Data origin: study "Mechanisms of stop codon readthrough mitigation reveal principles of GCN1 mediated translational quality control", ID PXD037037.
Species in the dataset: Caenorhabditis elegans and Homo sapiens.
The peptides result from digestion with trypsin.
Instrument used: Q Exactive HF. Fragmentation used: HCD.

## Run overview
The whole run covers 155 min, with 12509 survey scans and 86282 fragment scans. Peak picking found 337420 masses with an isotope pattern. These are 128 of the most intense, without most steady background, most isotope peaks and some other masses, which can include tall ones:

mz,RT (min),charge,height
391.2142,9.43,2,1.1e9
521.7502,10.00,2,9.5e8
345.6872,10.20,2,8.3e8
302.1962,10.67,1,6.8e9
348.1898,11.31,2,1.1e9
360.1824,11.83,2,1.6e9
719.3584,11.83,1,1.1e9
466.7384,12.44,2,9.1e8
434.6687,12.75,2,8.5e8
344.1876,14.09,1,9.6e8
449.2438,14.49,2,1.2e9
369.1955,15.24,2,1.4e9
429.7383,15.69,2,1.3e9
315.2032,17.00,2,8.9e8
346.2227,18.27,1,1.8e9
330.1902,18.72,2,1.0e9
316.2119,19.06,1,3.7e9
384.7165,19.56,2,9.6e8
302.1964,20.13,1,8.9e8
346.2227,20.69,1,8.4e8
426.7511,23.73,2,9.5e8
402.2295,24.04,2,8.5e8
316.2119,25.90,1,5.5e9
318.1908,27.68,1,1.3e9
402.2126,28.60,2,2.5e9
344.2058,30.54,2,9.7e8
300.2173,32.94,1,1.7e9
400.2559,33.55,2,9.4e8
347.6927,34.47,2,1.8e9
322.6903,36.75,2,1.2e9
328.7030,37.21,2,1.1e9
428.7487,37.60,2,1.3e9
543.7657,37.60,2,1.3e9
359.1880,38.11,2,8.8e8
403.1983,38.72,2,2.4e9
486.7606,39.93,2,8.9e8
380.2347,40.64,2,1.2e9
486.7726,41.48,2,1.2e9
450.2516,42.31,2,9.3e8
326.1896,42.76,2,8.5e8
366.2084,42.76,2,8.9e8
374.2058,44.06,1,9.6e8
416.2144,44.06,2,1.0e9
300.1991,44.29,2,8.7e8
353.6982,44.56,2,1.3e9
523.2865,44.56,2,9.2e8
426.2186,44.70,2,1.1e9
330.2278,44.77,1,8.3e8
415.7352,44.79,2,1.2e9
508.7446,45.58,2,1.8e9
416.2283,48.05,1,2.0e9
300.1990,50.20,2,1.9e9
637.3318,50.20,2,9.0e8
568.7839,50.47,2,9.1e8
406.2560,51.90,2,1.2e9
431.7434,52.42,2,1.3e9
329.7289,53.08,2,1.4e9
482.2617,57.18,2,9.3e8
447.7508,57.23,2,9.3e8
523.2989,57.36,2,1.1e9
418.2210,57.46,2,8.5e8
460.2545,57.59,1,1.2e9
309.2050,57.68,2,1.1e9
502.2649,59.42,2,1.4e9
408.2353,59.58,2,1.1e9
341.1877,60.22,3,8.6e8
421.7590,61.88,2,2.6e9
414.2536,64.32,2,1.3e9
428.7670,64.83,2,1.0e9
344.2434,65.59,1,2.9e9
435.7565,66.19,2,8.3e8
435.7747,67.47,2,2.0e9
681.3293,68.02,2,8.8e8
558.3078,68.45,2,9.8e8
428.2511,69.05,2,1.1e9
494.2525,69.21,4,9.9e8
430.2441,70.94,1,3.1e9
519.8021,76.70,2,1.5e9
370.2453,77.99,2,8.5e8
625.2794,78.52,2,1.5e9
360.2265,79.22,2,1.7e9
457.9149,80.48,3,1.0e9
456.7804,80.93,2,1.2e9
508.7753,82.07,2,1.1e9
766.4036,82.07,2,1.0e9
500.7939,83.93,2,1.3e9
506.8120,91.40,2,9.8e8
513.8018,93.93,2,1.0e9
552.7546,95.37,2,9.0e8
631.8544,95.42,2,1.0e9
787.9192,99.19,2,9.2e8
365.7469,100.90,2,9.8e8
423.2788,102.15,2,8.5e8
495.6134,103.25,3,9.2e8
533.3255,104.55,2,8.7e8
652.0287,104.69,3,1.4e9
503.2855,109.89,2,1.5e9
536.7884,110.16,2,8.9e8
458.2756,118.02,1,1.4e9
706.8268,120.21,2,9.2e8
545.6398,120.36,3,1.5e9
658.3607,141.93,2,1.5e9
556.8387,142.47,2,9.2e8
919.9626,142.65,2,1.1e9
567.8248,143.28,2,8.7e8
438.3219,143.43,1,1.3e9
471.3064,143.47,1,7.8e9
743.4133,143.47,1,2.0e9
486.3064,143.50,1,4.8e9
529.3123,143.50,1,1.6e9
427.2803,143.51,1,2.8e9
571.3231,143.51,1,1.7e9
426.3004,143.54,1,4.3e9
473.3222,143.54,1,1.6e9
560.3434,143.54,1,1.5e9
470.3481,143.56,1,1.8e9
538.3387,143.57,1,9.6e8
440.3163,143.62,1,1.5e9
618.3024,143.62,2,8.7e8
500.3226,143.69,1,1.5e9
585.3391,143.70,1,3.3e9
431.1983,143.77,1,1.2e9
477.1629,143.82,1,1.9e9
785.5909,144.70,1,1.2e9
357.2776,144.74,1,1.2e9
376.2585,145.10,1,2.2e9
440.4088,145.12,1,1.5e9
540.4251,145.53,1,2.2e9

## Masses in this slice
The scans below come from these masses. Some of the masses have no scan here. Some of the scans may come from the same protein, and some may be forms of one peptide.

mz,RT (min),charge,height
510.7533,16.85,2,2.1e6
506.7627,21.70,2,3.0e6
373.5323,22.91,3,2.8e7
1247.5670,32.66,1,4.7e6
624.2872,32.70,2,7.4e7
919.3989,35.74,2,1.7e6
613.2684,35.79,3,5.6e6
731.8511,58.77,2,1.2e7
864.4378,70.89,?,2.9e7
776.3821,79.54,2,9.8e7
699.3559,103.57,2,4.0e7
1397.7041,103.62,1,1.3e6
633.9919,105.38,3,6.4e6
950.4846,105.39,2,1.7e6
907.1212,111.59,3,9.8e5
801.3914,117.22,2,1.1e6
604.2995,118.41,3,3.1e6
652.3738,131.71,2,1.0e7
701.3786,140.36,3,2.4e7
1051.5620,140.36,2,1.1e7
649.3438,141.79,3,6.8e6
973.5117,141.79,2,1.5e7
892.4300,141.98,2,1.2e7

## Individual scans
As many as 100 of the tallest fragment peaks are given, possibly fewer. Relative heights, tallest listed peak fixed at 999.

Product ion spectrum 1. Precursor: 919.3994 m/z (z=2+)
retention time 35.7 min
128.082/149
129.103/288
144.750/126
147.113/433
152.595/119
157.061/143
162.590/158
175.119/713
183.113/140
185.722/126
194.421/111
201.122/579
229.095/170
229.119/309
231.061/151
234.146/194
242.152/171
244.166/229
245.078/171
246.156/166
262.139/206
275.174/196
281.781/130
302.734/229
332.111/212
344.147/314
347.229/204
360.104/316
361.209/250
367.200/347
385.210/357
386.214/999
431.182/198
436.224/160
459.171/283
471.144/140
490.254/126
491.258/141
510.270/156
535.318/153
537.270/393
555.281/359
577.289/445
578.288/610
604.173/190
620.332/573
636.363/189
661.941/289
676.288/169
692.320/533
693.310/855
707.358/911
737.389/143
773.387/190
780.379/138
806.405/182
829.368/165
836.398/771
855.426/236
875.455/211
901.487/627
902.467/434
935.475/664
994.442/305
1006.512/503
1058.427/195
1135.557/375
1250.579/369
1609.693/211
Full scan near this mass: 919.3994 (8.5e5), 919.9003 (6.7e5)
Marked peaks:
- y1 +R, 175.119
- y3 +PN, 386.214
- y5 +PH, 620.332
- y6 +S, 707.358
- y7 +E, 836.398
- y8 +V, 935.475
- y9 +A, 1006.512
- y10 +E, 1135.557
- y11 +D, 1250.579
- y14 +DDE, 1609.693
- b2 +VE, 229.119
- b3 +D, 344.147
- b4 +D, 459.171
- a2, 201.122
- internal EDD, 360.104
Putative peptide: VEDDEDEAVESPHPNR
ID confidence: 0.99
Alternatives: n/a
Source protein: Major facilitator superfamily (MFS) profile domain-containing protein (mct-4, H2L0E5)

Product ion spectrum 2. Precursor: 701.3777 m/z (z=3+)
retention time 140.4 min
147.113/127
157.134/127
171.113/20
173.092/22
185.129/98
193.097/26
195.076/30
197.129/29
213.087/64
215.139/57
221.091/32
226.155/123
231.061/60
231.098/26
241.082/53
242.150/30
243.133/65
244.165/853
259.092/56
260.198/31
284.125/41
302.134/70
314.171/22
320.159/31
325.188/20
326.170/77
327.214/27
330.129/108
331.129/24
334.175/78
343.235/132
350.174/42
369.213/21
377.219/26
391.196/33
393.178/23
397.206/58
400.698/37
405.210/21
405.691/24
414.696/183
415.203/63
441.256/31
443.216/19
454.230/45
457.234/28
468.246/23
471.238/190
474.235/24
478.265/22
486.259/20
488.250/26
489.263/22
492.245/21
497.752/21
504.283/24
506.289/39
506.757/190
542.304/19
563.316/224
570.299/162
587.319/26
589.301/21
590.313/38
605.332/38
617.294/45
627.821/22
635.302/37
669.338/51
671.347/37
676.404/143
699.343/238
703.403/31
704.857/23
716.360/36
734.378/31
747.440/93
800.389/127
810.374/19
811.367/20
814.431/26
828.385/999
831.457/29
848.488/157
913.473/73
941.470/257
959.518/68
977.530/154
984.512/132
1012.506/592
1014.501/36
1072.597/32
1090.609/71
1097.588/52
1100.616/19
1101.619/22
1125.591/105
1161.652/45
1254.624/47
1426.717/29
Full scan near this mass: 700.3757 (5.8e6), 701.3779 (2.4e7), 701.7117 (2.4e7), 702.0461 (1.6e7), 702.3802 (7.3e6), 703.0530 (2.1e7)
Marked peaks:
- y1 +K, 147.113
- y2 +P, 244.165
- y3 +V, 343.235
- y5 +GY, 563.316
- y6 +I, 676.404
- y7 +A, 747.440
- y8 +T, 848.488
- y9 +E, 977.530
- y9^2+, 489.263
- y10 +I, 1090.609
- y11 +A, 1161.652
- b3 +RVA, 327.214
- b5 +GG, 441.256
- b6 +E, 570.299
- b7 +E, 699.343
- b7^2+, 350.174
- b8 +E, 828.385
- b8^2+, 414.696
- b9 +I, 941.470
- b9^2+, 471.238
- b10 +A, 1012.506
- b10^2+, 506.757
- b11 +I, 1125.591
- b12 +E, 1254.624
- b12^2+, 627.821
- b14 +TA, 1426.717
- y2-18, 226.155
- y8-17, 831.457
- y9-18, 959.518
- y10-18, 1072.597
- b8-18, 810.374
- b8-18^2+, 405.691
- b10-18^2+, 497.752
- b13-18^2+, 669.338
- b14-18^2+, 704.857
- a6, 542.304
- a7, 671.347
- a8, 800.389
- a9, 913.473
- a10, 984.512
- a11, 1097.588
- internal IA-28, 157.134
- internal VA, 171.113
- internal TA, 173.092
- internal IA, 185.129
- internal GY-28, 193.097
- internal VP, 197.129
- internal ET-18, 213.087
- internal EI-28, 215.139
- internal GY, 221.091
- internal ET, 231.098
- internal EE-18, 241.082
- internal AIG, 242.150
- internal EI, 243.133
- internal EE, 259.092
- internal ETA-18, 284.125
- internal ETA, 302.134
- internal EIA, 314.171
- internal GYV, 320.159
- internal IGY, 334.175
- internal AIGY, 405.210
- internal EEIA, 443.216
Putative peptide: RVAGGEEEIAIETAIGYVPK
ID confidence: 0.99
Alternatives: n/a
Source protein: Phosphoenolpyruvate carboxykinase [GTP] (pck-1, O44906)

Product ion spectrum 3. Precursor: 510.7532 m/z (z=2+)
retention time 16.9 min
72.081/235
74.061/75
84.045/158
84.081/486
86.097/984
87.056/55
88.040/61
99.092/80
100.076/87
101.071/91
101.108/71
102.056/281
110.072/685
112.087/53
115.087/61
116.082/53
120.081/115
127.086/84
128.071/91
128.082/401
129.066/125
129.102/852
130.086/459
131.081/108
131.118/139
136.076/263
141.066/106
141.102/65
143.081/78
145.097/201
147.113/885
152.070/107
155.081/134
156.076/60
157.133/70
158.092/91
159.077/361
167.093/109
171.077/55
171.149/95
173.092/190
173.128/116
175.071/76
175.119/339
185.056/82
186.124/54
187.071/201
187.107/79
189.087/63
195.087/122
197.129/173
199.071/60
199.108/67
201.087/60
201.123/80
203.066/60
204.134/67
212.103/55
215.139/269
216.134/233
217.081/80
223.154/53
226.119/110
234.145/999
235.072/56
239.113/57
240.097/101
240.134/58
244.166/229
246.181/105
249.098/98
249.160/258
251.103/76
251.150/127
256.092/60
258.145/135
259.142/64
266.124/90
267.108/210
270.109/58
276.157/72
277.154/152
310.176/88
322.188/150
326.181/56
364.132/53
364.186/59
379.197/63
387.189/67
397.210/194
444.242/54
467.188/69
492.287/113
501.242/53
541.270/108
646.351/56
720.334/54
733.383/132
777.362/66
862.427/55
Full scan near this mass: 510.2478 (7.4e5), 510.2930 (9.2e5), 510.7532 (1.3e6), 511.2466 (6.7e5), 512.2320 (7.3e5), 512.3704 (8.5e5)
Marked peaks:
- y1 +R, 175.119
- y5, 646.351
- y6 +S, 733.383
- y7 +E, 862.427
- b2 +AS, 159.077
- y1-17, 158.092
- b2-18, 141.066
- b3-18, 270.109
- a2, 131.081
- immonium T, 74.061
- immonium E-18, 84.045
- immonium L/I, 86.097
- immonium Q, 101.071
- immonium E, 102.056
- immonium R-17, 112.087
Putative peptide: ASESQETLR
ID confidence: 0.90
Alternatives: n/a
Source protein: E3 ubiquitin-protein ligase UBR5 (ubr-5, G5EDT9)

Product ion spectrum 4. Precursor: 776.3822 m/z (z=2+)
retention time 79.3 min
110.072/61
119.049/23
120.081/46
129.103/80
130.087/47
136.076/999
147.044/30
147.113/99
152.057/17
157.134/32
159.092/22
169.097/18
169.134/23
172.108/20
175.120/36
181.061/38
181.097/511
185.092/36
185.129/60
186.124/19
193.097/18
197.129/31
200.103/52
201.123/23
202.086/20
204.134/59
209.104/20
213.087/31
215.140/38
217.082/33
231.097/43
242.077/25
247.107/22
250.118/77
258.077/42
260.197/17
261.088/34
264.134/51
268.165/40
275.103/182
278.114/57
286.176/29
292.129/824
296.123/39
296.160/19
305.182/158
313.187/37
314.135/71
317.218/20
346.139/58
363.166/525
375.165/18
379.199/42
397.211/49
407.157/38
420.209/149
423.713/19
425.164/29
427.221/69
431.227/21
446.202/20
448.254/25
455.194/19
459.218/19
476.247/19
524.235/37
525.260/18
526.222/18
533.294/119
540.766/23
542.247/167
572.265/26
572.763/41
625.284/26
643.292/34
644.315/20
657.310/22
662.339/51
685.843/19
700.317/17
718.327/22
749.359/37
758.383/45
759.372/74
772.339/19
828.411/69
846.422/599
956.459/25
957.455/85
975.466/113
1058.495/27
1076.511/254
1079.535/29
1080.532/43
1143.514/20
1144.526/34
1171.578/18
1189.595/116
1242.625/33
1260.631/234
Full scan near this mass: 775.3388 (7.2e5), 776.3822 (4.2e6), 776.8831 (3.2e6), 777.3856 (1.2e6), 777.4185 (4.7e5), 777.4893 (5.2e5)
Marked peaks:
- y1 +K, 147.113
- y2 +G, 204.134
- y3 +T, 305.182
- y4 +D, 420.209
- y5 +L, 533.294
- y6 +E, 662.339
- y8 +PS, 846.422
- y8^2+, 423.713
- y9 +E, 975.466
- y10 +T, 1076.511
- y11 +L, 1189.595
- y12 +A, 1260.631
- b2 +YQ, 292.129
- b3 +A, 363.166
- b4 +L, 476.247
- y1-18, 129.103
- y1-17, 130.087
- y2-18, 186.124
- y8-18, 828.411
- y9-18, 957.455
- y10-18, 1058.495
- y11-18, 1171.578
- y12-18, 1242.625
- y13-18^2+, 685.843
- b2-17, 275.103
- b3-17, 346.139
- a2, 264.134
- a4, 448.254
- internal AL-28, 157.134
- internal QA-28, 172.108
- internal PS, 185.092
- internal AL, 185.129
- internal LT-18, 197.129
- internal QA, 200.103
- internal TE-18, 213.087
- internal LT, 215.140
- internal SE, 217.082
- internal TE, 231.097
- internal ALT-18, 268.165
- internal ALT, 286.176
- internal EPS-18, 296.123
- internal QAL, 313.187
- internal EPS, 314.135
- internal PSEL, 427.221
- internal PSELD, 542.247
- internal PSELDT, 643.292
- immonium Y, 136.076
Putative peptide: YQALTEPSELDTGK
ID confidence: 0.99
Alternatives: n/a
Source protein: Heat shock protein 90 (hsp-90, Q18688)

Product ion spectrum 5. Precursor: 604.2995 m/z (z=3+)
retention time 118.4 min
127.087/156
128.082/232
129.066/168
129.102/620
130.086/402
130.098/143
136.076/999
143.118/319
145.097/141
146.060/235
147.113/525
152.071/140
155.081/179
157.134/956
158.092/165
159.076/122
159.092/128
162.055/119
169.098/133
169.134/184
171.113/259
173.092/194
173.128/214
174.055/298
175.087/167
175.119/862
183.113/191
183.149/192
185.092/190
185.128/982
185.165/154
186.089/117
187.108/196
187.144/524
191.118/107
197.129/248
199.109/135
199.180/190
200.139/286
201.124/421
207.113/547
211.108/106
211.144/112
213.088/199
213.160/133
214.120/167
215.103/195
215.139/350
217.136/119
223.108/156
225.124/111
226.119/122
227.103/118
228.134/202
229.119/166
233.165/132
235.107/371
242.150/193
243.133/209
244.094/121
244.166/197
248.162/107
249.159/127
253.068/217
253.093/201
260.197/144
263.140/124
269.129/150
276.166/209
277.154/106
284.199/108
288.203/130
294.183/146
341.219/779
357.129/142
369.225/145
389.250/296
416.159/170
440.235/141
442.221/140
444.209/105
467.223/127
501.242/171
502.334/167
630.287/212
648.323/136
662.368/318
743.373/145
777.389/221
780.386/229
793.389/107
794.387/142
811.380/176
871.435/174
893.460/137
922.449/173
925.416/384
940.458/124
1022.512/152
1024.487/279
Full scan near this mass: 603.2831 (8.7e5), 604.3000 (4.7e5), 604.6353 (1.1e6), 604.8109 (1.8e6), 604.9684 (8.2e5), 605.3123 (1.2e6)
Marked peaks:
- y1 +R, 175.119
- y2 +T, 276.166
- y3 +L, 389.250
- y4 +L, 502.334
- y5 +C[Carbamidomethyl], 662.368
- y6 +D, 777.389
- y7 +Y, 940.458
- b2 +TI, 215.139
- b4 +DH, 467.223
- b5 +Y, 630.287
- b6 +L, 743.373
- b7 +Q, 871.435
- y1-17, 158.092
- y7-18, 922.449
- b2-18, 197.129
- a2, 187.144
- internal DHY, 416.159
- immonium Y, 136.076
Putative peptide: TIDHYLQYDC[Carbamidomethyl]LLTR
ID confidence: 0.99
Alternatives: n/a
Source protein: diacylglycerol cholinephosphotransferase (cept-2, G5EC25)
Probably co-isolated: ALVNYFYYR, 2+, precursor 604.81. Ions: b2 185.128, b3 284.199, y3 501.242, y5 811.380, y6 925.416, y7 1024.487

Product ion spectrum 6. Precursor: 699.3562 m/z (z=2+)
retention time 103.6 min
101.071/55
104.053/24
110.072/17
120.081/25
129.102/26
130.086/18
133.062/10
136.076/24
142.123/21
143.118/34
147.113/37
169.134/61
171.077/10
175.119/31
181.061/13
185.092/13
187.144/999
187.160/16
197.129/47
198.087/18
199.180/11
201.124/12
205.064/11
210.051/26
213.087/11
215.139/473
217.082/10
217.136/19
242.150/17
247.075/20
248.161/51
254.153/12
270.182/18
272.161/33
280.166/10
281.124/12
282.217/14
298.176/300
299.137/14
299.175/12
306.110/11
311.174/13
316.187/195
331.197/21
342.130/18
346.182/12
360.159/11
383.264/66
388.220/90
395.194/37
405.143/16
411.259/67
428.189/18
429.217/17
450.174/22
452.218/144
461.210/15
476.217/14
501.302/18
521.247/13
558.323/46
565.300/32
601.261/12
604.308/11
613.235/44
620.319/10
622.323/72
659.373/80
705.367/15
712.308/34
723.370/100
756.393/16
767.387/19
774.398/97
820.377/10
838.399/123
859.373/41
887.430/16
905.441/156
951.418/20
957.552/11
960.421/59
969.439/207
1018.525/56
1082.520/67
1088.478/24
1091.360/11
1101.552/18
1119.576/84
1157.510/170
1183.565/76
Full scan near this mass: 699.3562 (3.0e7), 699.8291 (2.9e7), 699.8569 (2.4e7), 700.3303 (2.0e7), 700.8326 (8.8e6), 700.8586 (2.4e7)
Marked peaks:
- y1 +K, 147.113
- y2 +T, 248.161
- y3 +M[Oxidation], 395.194
- y4 +G, 452.218
- y5 +I, 565.300
- y6 +G, 622.323
- y7 +T, 723.370
- y8 +D, 838.399
- y9 +M, 969.439
- y10 +I, 1082.520
- y11 +T, 1183.565
- b2 +TL, 215.139
- b3 +T, 316.187
- y1-18, 129.102
- y1-17, 130.086
- y3-64, 331.197
- y4-64, 388.220
- y5-64, 501.302
- y6-64, 558.323
- y6-18, 604.308
- y7-64, 659.373
- y7-18, 705.367
- y8-64, 774.398
- y9-64, 905.441
- y9-18, 951.418
- y9-18^2+, 476.217
- y10-64, 1018.525
- y11-64, 1119.576
- b2-18, 197.129
- b3-18, 298.176
- b4-18, 411.259
- a2, 187.144
- internal GM[Oxidation], 205.064
- internal DT, 217.082
- internal MD, 247.075
- internal TGI, 272.161
- internal GM[Oxidation]T, 306.110
- internal TIM, 346.182
- internal IMD, 360.159
- internal MDTG, 405.143
- internal TIMD, 461.210
- immonium M, 104.053
Putative peptide: TLTIMDTGIGM[Oxidation]TK
ID confidence: 0.99
Alternatives: n/a
Source protein: Heat shock protein 90 (hsp-90, Q18688)

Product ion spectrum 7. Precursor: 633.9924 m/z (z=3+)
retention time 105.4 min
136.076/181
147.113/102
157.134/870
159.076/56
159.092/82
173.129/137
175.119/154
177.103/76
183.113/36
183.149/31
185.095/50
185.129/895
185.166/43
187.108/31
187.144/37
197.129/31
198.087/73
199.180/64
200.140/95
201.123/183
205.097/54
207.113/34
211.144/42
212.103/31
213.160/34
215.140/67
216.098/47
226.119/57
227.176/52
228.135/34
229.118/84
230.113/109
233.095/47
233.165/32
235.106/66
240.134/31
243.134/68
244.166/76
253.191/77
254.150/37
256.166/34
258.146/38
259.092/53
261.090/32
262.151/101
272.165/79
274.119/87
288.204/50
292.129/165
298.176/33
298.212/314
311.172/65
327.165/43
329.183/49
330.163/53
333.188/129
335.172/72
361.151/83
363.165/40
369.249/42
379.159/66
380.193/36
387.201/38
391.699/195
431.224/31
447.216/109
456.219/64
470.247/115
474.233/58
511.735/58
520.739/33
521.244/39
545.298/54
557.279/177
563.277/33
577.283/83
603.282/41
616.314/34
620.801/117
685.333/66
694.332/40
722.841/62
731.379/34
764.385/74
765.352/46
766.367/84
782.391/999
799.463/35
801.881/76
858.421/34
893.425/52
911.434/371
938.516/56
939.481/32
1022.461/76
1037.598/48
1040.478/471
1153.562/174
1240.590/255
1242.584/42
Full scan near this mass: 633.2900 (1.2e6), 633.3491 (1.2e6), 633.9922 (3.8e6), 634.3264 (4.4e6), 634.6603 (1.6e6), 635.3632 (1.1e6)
Marked peaks:
- y1 +R, 175.119
- y2 +S, 262.151
- y3 +A, 333.188
- y4 +H, 470.247
- y5 +S, 557.279
- y6 +Q, 685.333
- y7 +P, 782.391
- y7^2+, 391.699
- y8 +E, 911.434
- y8^2+, 456.219
- y9 +E, 1040.478
- y9^2+, 520.739
- y10 +L, 1153.562
- y10^2+, 577.283
- y11 +S, 1240.590
- y11^2+, 620.801
- y12^2+ +F, 694.332
- y13^2+ +G, 722.841
- y14^2+ +S, 766.367
- y15^2+ +A, 801.881
- y16^2+ +L, 858.421
- b2 +AL, 185.129
- b3 +L, 298.212
- b4 +A, 369.249
- y7-18, 764.385
- y8-18, 893.425
- y8-18^2+, 447.216
- y9-18, 1022.461
- y9-18^2+, 511.735
- a2, 157.134
- internal AS, 159.076
- internal SL-28, 173.129
- internal GF-28, 177.103
- internal SL-18, 183.113
- internal QS-18, 198.087
- internal LL-28, 199.180
- internal SL, 201.123
- internal GF, 205.097
- internal FS-28, 207.113
- internal LE-28, 215.140
- internal QS, 216.098
- internal PQ, 226.119
- internal LL, 227.176
- internal FS, 235.106
- internal LE, 243.134
- internal EE, 259.092
- internal SGF-18, 274.119
- internal SGF, 292.129
- internal LASG, 329.183
- internal SLE, 330.163
- internal ASGF, 363.165
- internal SGFS, 379.159
- internal PQSHA, 521.244
Putative peptide: ALLASGFSLEEPQSHASR
ID confidence: 0.99
Alternatives: n/a
Source protein: Heat shock protein 90 (hsp-90, Q18688)

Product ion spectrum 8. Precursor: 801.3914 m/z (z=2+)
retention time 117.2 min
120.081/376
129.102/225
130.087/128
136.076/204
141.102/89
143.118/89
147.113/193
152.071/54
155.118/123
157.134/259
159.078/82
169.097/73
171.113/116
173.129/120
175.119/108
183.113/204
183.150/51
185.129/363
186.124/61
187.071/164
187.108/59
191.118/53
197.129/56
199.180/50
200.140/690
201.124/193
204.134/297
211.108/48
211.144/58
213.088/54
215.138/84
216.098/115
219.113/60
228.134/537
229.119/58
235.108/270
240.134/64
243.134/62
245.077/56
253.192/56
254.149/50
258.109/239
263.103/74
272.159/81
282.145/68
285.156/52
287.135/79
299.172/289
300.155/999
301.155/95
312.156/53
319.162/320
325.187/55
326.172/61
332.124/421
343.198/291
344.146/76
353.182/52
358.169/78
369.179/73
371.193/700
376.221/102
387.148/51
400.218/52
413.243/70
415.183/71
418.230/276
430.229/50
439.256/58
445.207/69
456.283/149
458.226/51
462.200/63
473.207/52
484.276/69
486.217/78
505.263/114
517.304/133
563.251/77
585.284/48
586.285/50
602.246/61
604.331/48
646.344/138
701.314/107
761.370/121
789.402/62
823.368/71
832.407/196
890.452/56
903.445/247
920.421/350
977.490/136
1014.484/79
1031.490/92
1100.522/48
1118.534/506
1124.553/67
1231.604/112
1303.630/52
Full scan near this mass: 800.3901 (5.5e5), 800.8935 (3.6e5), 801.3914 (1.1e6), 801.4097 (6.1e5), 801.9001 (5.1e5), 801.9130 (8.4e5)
Marked peaks: no ion series assigned
Putative peptide: unknown
Seems to contain ions of: LADAISQAADEVVDGK, 2+, precursor 801.41. Ions: y1 147.113, b2 185.129, y2 204.134, b3 300.155, y3 319.162, b4 371.193, y4 418.230, b5 484.276, y6 646.344, y7 761.370, y8 832.407, y9 903.445, y11 1118.534

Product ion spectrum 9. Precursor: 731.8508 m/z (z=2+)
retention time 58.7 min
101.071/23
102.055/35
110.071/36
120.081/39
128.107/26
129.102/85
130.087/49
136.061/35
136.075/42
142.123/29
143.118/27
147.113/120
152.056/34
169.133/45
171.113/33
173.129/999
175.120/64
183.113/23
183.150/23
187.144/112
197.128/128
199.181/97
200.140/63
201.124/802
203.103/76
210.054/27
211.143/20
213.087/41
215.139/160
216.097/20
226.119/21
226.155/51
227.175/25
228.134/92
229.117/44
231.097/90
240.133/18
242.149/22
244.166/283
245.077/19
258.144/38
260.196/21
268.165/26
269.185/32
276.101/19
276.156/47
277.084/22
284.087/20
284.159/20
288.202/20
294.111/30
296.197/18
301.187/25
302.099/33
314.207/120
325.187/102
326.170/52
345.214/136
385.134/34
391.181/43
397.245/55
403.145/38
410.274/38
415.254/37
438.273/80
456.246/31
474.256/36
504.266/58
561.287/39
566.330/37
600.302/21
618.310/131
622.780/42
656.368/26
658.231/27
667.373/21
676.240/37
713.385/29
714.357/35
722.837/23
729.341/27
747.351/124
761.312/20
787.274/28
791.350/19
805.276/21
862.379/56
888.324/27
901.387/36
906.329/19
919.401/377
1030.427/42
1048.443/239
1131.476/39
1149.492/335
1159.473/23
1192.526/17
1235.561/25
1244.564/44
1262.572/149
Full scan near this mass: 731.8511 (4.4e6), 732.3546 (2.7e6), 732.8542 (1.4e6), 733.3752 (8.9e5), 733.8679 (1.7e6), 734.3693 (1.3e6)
Marked peaks:
- y1 +K, 147.113
- y2 +P, 244.166
- y3 +T, 345.214
- y4 +E, 474.256
- y5 +S, 561.287
- y6 +G, 618.310
- y7 +E, 747.351
- y8 +D, 862.379
- y9 +G, 919.401
- y10 +E, 1048.443
- y11 +T, 1149.492
- y12 +L, 1262.572
- b2 +SI, 201.124
- b3 +L, 314.207
- b4 +T, 415.254
- y1-18, 129.102
- y1-17, 130.087
- y2-18, 226.155
- y4-18, 456.246
- y6-18, 600.302
- y7-18, 729.341
- y9-18, 901.387
- y10-18, 1030.427
- y11-18, 1131.476
- y12-18, 1244.564
- y12-18^2+, 622.780
- b2-18, 183.113
- b3-18, 296.197
- b4-18, 397.245
- a2, 173.129
- precursor-18^2+, 722.837
- internal LT-28, 187.144
- internal LT-18, 197.128
- internal IL-28, 199.181
- internal TE-28, 203.103
- internal TE-18, 213.087
- internal LT, 215.139
- internal IL, 227.175
- internal TE, 231.097
- internal DE, 245.077
- internal EGD-18, 284.087
- internal EGD, 302.099
- internal TEGD, 403.145
- immonium E, 102.055
Putative peptide: SILTEGDEGSETPK
ID confidence: 0.99
Alternatives: n/a
Source protein: Major facilitator superfamily (MFS) profile domain-containing protein (mct-4, H2L0E5)

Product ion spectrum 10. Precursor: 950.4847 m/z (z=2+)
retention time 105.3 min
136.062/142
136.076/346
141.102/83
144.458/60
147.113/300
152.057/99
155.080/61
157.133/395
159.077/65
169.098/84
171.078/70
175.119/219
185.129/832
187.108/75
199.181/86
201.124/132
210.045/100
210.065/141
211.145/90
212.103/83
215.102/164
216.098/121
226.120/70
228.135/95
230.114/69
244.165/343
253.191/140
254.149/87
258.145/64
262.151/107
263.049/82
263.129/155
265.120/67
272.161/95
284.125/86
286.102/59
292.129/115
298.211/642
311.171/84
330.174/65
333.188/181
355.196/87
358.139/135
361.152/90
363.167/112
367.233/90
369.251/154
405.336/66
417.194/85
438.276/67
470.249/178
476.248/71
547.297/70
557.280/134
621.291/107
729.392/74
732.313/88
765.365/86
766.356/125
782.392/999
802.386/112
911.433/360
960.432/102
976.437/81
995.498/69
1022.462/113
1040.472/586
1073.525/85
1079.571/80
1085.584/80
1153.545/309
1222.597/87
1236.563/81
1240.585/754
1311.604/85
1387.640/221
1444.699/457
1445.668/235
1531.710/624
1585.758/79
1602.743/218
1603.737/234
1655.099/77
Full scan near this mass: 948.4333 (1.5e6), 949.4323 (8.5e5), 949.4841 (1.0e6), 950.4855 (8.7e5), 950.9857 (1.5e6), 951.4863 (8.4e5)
The same neutral mass as scan 7, at another charge and at about the same time. The peaks in common include scan 7's y4, y5, y7, y8, y9, y10, y11 and y14^2+.
Marked peaks:
- y1 +R, 175.119
- y2 +S, 262.151
- y3 +A, 333.188
- y4 +H, 470.249
- y5 +S, 557.280
- y7 +PQ, 782.392
- y8 +E, 911.433
- y9 +E, 1040.472
- y10 +L, 1153.545
- y11 +S, 1240.585
- y12 +F, 1387.640
- y13 +G, 1444.699
- y14 +S, 1531.710
- y14^2+, 766.356
- y15 +A, 1602.743
- b2 +AL, 185.129
- b3 +L, 298.211
- b4 +A, 369.251
- y7-17, 765.365
- y9-18, 1022.462
- y11-18, 1222.597
- b5-18, 438.276
- b8-18, 729.392
- a2, 157.133
- internal AS, 159.077
- internal SL, 201.124
- internal QS, 216.098
- internal PQ, 226.120
- internal LAS-18, 254.149
- internal LAS, 272.161
- internal SGF, 292.129
- internal ASGF, 363.167
- y15 13C, 1603.737
Putative peptide: ALLASGFSLEEPQSHASR
ID confidence: 0.99
Alternatives: n/a
Source protein: Heat shock protein 90 (hsp-90, Q18688)

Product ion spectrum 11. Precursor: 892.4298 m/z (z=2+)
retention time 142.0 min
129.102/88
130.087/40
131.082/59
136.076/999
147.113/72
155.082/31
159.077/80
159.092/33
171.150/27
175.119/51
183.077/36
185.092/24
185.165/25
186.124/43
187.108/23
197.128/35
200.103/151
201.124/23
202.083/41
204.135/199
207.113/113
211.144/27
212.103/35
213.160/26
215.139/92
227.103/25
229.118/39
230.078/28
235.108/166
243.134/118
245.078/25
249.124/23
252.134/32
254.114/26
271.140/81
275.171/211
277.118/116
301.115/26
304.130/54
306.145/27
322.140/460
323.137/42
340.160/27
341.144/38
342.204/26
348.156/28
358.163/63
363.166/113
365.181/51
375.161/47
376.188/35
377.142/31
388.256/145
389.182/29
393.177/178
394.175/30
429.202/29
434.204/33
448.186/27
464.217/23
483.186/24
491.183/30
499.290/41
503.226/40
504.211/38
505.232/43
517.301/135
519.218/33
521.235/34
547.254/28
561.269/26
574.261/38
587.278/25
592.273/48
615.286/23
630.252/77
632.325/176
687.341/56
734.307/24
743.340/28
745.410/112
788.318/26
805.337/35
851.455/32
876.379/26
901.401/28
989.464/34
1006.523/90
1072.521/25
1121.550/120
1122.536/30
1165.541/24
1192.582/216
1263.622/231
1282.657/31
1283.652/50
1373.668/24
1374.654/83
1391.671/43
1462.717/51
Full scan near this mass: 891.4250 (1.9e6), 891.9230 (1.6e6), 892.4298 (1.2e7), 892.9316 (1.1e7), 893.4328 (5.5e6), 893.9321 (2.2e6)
Marked peaks:
- y1 +K, 147.113
- y2 +G, 204.135
- y3 +A, 275.171
- y4 +L, 388.256
- y5 +E, 517.301
- y6 +D, 632.325
- y7 +L, 745.410
- y9 +NF, 1006.523
- y10 +D, 1121.550
- y11 +A, 1192.582
- y12 +A, 1263.622
- y13 +Q, 1391.671
- y14 +A, 1462.717
- b2 +SA, 159.077
- b3 +Y, 322.140
- b4 +A, 393.177
- b5 +Q, 521.235
- b6 +A, 592.273
- y1-18, 129.102
- y1-17, 130.087
- y2-18, 186.124
- y2-17, 187.108
- y5-18, 499.290
- y13-18, 1373.668
- y13-17, 1374.654
- y13-18^2+, 687.341
- b3-18, 304.130
- b5-18, 503.226
- b5-17, 504.211
- b6-18, 574.261
- a2, 131.082
- a4, 365.181
- internal AQ, 200.103
- internal LD-28, 201.124
- internal DN-28, 202.083
- internal AY-28, 207.113
- internal EL-28, 215.139
- internal LD, 229.118
- internal DN, 230.078
- internal AY, 235.108
- internal EL, 243.134
- internal DE, 245.078
- internal AQA, 271.140
- internal ADN, 301.115
- internal AYA, 306.145
- internal LDE, 358.163
- internal YAQ, 363.166
- internal FLD, 376.188
- internal AYAQ, 434.204
- internal ADNF, 448.186
- internal FLDE, 505.232
- immonium Y, 136.076
Putative peptide: SAYAQAADNFLDELAGK
ID confidence: 0.99
Alternatives: n/a
Source protein: Copper transport protein (CELE_F27C1.2, Q6BEW1)

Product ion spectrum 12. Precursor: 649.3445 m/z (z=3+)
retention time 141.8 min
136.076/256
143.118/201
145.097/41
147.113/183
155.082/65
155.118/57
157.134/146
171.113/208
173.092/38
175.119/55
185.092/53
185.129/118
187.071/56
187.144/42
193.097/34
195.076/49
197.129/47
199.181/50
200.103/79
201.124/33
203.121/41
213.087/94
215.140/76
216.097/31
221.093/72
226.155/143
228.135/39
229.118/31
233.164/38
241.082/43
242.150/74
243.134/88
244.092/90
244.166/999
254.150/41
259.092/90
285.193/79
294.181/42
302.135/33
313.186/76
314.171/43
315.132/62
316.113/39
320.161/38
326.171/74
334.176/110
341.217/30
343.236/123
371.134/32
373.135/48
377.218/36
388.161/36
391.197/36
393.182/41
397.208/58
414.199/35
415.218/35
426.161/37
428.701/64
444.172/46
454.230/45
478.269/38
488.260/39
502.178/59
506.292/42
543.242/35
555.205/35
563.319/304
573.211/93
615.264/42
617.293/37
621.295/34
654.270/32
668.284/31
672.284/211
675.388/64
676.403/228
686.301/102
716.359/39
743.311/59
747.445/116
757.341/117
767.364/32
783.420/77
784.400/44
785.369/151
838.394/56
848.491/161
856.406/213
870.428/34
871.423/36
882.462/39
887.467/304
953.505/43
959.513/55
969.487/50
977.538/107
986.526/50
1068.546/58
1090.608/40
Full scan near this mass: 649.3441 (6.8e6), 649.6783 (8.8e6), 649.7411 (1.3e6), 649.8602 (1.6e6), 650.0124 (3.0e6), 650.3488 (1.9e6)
Against scan 2, the neutral mass is about 156.10 Da lighter. Recurring here: scan 2's y2, y3, y5, y6, y7, y8, y9 and y10. Moved by the same mass: scan 2's b3 to 171.113 (b2 here), b6 to 414.199 (b5 here), b7 to 543.242 (b6 here), b8 to 672.284 (b7 here), b9 to 785.369 (b8 here).
Marked peaks:
- y1 +K, 147.113
- y2 +P, 244.166
- y3 +V, 343.236
- y4 +Y, 506.292
- y5 +G, 563.319
- y6 +I, 676.403
- y7 +A, 747.445
- y8 +T, 848.491
- y9 +E, 977.538
- y10 +I, 1090.608
- b2 +VA, 171.113
- b3 +G, 228.135
- b5 +GE, 414.199
- b6 +E, 543.242
- b7 +E, 672.284
- b8 +I, 785.369
- b9 +A, 856.406
- b10 +I, 969.487
- y2-18, 226.155
- y9-18, 959.513
- b7-18, 654.270
- b8-18, 767.364
- b9-18, 838.394
- a2, 143.118
- internal TA-28, 145.097
- internal TA-18, 155.082
- internal IA-28, 157.134
- internal TA, 173.092
- internal IA, 185.129
- internal GE, 187.071
- internal GY-28, 193.097
- internal VP, 197.129
- internal EI-28, 215.140
- internal GY, 221.093
- internal EE-18, 241.082
- internal AIG, 242.150
- internal EI, 243.134
- internal GGE, 244.092
- internal EE, 259.092
- internal ETA, 302.135
- internal EIA, 314.171
- internal AGGE, 315.132
- internal GEE, 316.113
- internal GYV, 320.161
- internal IGY, 334.176
- internal GGEE, 373.135
- internal AIET, 415.218
- immonium Y, 136.076
Putative peptide: VAGGEEEIAIETAIGYVPK
ID confidence: 0.99
Alternatives: n/a
Source protein: Phosphoenolpyruvate carboxykinase [GTP] (pck-1, O44906)

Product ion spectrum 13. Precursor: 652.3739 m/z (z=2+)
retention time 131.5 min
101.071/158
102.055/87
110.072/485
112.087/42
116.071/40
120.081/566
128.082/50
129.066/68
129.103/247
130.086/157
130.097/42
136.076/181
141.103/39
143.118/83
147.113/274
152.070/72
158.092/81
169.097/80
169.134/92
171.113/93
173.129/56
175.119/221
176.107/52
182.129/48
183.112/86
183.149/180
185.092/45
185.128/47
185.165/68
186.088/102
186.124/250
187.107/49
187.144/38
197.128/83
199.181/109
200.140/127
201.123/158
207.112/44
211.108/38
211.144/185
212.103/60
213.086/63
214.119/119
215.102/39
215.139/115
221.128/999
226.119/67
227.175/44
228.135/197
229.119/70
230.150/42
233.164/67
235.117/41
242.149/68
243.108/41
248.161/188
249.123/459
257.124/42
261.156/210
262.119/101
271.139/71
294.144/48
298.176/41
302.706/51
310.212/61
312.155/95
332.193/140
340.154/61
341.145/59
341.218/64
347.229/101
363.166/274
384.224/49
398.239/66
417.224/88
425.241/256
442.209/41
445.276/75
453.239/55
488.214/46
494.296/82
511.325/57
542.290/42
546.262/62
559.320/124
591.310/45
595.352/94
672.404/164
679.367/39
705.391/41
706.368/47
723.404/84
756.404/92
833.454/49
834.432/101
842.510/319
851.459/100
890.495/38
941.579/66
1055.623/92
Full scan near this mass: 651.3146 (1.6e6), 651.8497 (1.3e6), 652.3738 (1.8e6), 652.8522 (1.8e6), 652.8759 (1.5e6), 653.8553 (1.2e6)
Marked peaks:
- y1 +K, 147.113
- y2 +N, 261.156
- y3 +A, 332.193
- y4 +L, 445.276
- y5 +N, 559.320
- y6 +I, 672.404
- y8 +GI, 842.510
- y9 +V, 941.579
- y10 +N, 1055.623
- b2 +TF, 249.123
- b3 +N, 363.166
- y1-18, 129.103
- y1-17, 130.086
- y5-17, 542.290
- a2, 221.128
- internal NVG, 271.139
- internal IIN, 341.218
- internal NVGI, 384.224
- internal GIIN, 398.239
- immonium F, 120.081
Putative peptide: TFNVGIINLANK
ID confidence: 0.99
Alternatives: n/a
Source protein: Transthyretin-like family protein (ttr-59, H2KYJ2)

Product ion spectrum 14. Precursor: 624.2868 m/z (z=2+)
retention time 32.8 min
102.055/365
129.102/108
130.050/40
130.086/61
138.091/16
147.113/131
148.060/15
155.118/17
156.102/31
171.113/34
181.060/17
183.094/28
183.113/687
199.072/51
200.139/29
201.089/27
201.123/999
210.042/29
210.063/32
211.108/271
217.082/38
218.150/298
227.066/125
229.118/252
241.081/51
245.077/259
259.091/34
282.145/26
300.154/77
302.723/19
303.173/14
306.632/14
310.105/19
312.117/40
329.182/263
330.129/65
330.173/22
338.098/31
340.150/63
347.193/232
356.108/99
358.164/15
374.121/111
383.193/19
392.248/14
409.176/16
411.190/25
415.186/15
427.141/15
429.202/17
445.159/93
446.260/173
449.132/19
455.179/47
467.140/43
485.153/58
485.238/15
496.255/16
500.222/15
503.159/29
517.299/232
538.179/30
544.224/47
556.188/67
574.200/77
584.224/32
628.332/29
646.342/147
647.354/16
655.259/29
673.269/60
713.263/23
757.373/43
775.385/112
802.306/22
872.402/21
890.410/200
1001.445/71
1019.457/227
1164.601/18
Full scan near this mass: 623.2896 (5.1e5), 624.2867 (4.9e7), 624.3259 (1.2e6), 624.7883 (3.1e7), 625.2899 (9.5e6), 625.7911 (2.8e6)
Marked peaks:
- y1 +K, 147.113
- y2 +A, 218.150
- y3 +E, 347.193
- y4 +V, 446.260
- y5 +A, 517.299
- y6 +E, 646.342
- y7 +E, 775.385
- y8 +D, 890.410
- y9 +E, 1019.457
- b2 +EV, 229.118
- b3 +E, 358.164
- b7, 802.306
- y1-18, 129.102
- y1-17, 130.086
- y2-18, 200.139
- y3-18, 329.182
- y6-18, 628.332
- y7-18, 757.373
- y8-18, 872.402
- y9-18, 1001.445
- b2-18, 211.108
- b3-18, 340.150
- b4-18, 455.179
- b5-18, 584.224
- b6-18, 713.263
- a1, 102.055
- a2, 201.123
- internal AV, 171.113
- internal EA, 201.089
- internal ED-28, 217.082
- internal ED-18, 227.066
- internal EE-18, 241.081
- internal ED, 245.077
- internal EE, 259.091
- internal EAV-18, 282.145
- internal EAV, 300.154
- internal EEA-18, 312.117
- internal EEA, 330.129
- internal EDE-18, 356.108
- internal EDE, 374.121
- internal DEEA, 445.159
- internal EDEE, 503.159
Putative peptide: EVEDEEAVEAK
ID confidence: 0.99
Alternatives: n/a
Source protein: Heat shock protein 90 (hsp-90, Q18688)

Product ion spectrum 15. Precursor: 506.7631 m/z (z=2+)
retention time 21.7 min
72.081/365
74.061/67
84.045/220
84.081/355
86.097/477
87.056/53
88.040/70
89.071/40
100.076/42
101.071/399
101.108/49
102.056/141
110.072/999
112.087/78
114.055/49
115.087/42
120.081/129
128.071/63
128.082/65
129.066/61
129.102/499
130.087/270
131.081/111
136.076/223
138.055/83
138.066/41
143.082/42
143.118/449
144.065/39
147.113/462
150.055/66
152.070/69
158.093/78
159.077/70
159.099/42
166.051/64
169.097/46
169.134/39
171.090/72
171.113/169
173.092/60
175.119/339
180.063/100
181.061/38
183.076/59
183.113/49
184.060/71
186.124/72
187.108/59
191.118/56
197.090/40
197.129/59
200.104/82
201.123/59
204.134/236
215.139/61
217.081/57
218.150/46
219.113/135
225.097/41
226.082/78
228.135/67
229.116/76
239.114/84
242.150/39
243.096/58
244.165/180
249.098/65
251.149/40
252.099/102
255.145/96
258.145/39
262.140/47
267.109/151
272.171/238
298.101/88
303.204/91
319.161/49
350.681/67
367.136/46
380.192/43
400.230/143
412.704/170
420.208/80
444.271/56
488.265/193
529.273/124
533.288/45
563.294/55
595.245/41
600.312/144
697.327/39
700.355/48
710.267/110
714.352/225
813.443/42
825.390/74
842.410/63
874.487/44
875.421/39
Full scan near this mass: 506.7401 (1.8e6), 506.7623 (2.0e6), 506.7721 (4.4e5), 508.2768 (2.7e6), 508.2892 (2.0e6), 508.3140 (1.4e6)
Marked peaks:
- y1 +R, 175.119
- y2 +P, 272.171
- y3 +Q, 400.230
- y4 +E, 529.273
- y5 +A, 600.312
- y6 +N, 714.352
- y7 +Q, 842.410
- b2 +GL, 171.113
- y1-17, 158.093
- y2-17, 255.145
- y6-17, 697.327
- y7-17, 825.390
- y7-18^2+, 412.704
- a2, 143.118
- immonium E-18, 84.045
- immonium L/I, 86.097
- immonium N, 87.056
- immonium Q, 101.071
- immonium E, 102.056
- immonium R-17, 112.087
Putative peptide: GLQNAEQPR
ID confidence: 0.99
Alternatives: n/a
Source protein: E3 ubiquitin-protein ligase UBR5 (ubr-5, G5EDT9)

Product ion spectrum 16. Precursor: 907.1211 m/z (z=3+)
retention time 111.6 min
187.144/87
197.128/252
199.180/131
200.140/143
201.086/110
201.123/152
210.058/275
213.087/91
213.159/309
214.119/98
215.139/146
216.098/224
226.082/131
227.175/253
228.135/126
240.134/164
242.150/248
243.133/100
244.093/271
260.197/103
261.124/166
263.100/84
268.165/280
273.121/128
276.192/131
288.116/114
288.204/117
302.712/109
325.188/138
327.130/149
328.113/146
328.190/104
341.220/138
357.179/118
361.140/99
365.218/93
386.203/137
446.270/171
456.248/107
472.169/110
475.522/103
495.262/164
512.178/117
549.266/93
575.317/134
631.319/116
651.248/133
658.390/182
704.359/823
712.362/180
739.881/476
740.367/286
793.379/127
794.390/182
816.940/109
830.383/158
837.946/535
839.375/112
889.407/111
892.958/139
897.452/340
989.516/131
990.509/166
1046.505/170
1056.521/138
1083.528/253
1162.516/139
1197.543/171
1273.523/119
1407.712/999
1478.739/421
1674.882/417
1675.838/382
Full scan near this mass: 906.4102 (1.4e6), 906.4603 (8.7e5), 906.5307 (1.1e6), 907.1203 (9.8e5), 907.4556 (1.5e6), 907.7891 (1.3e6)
Marked peaks:
- y2 +LR, 288.204
- y4 +GT, 446.270
- y5 +E, 575.317
- y6 +H, 712.362
- y8 +GQ, 897.452
- y9 +W, 1083.528
- y12 +PLN, 1407.712
- y12^2+, 704.359
- y13 +A, 1478.739
- y13^2+, 739.881
- y15 +PV, 1674.882
- y15^2+, 837.946
- b2 +VL, 213.159
- b3 +Q, 341.220
- b4 +D, 456.248
- b8, 830.383
- y16-18^2+, 892.958
- internal TL-28, 187.144
- internal PV, 197.128
- internal LN-28, 200.140
- internal AE, 201.086
- internal TL, 215.139
- internal SQ, 216.098
- internal LN, 228.135
- internal LQ, 242.150
- internal QD, 244.093
- internal PVA, 268.165
- internal QPV, 325.188
- internal LQD, 357.179
- internal PVAP, 365.218
Putative peptide: VLQDSSAESQPVAPLNWGQHEGTLR
ID confidence: 0.99
Alternatives: n/a
Source protein: E3 ubiquitin-protein ligase UBR5 (ubr-5, G5EDT9)

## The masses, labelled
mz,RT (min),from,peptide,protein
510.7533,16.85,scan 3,ASESQETLR,ubr-5
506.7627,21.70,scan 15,GLQNAEQPR,ubr-5
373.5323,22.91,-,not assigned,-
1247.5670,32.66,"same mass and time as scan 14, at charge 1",EVEDEEAVEAK,hsp-90
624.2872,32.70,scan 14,EVEDEEAVEAK,hsp-90
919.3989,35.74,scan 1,VEDDEDEAVESPHPNR,mct-4
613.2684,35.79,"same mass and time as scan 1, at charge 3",VEDDEDEAVESPHPNR,mct-4
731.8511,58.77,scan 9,SILTEGDEGSETPK,mct-4
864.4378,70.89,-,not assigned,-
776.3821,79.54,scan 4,YQALTEPSELDTGK,hsp-90
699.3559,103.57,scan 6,TLTIMDTGIGM[Oxidation]TK,hsp-90
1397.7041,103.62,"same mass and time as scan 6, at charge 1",TLTIMDTGIGM[Oxidation]TK,hsp-90
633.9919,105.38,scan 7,ALLASGFSLEEPQSHASR,hsp-90
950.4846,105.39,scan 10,ALLASGFSLEEPQSHASR,hsp-90
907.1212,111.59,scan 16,VLQDSSAESQPVAPLNWGQHEGTLR,ubr-5
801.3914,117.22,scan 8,not assigned,-
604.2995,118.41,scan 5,TIDHYLQYDC[Carbamidomethyl]LLTR,cept-2
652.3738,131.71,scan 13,TFNVGIINLANK,ttr-59
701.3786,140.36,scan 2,RVAGGEEEIAIETAIGYVPK,pck-1
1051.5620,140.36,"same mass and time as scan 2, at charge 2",RVAGGEEEIAIETAIGYVPK,pck-1
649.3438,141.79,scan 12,VAGGEEEIAIETAIGYVPK,pck-1
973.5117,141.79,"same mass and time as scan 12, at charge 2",VAGGEEEIAIETAIGYVPK,pck-1
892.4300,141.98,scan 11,SAYAQAADNFLDELAGK,Copper transport protein (Q6BEW1)

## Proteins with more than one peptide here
- Scans 1 and 9: 2 peptides of Major facilitator superfamily (MFS) profile domain-containing protein (mct-4, H2L0E5). These scans cover residues 222-237 and 262-275 of its 677 residues.
- Scans 2 and 12: 2 peptides of Phosphoenolpyruvate carboxykinase [GTP] (pck-1, O44906). These scans cover residues 570-589 of its 651 residues.
- Scans 3, 15 and 16: 3 peptides of E3 ubiquitin-protein ligase UBR5 (ubr-5, G5EDT9). These scans cover residues 1637-1645, 2539-2563 and 2630-2638 of its 2944 residues.
- Scans 4, 6, 7, 10 and 14: 4 peptides of Heat shock protein 90 (hsp-90, Q18688). These scans cover residues 49-62, 76-88, 217-227 and 640-657 of its 702 residues.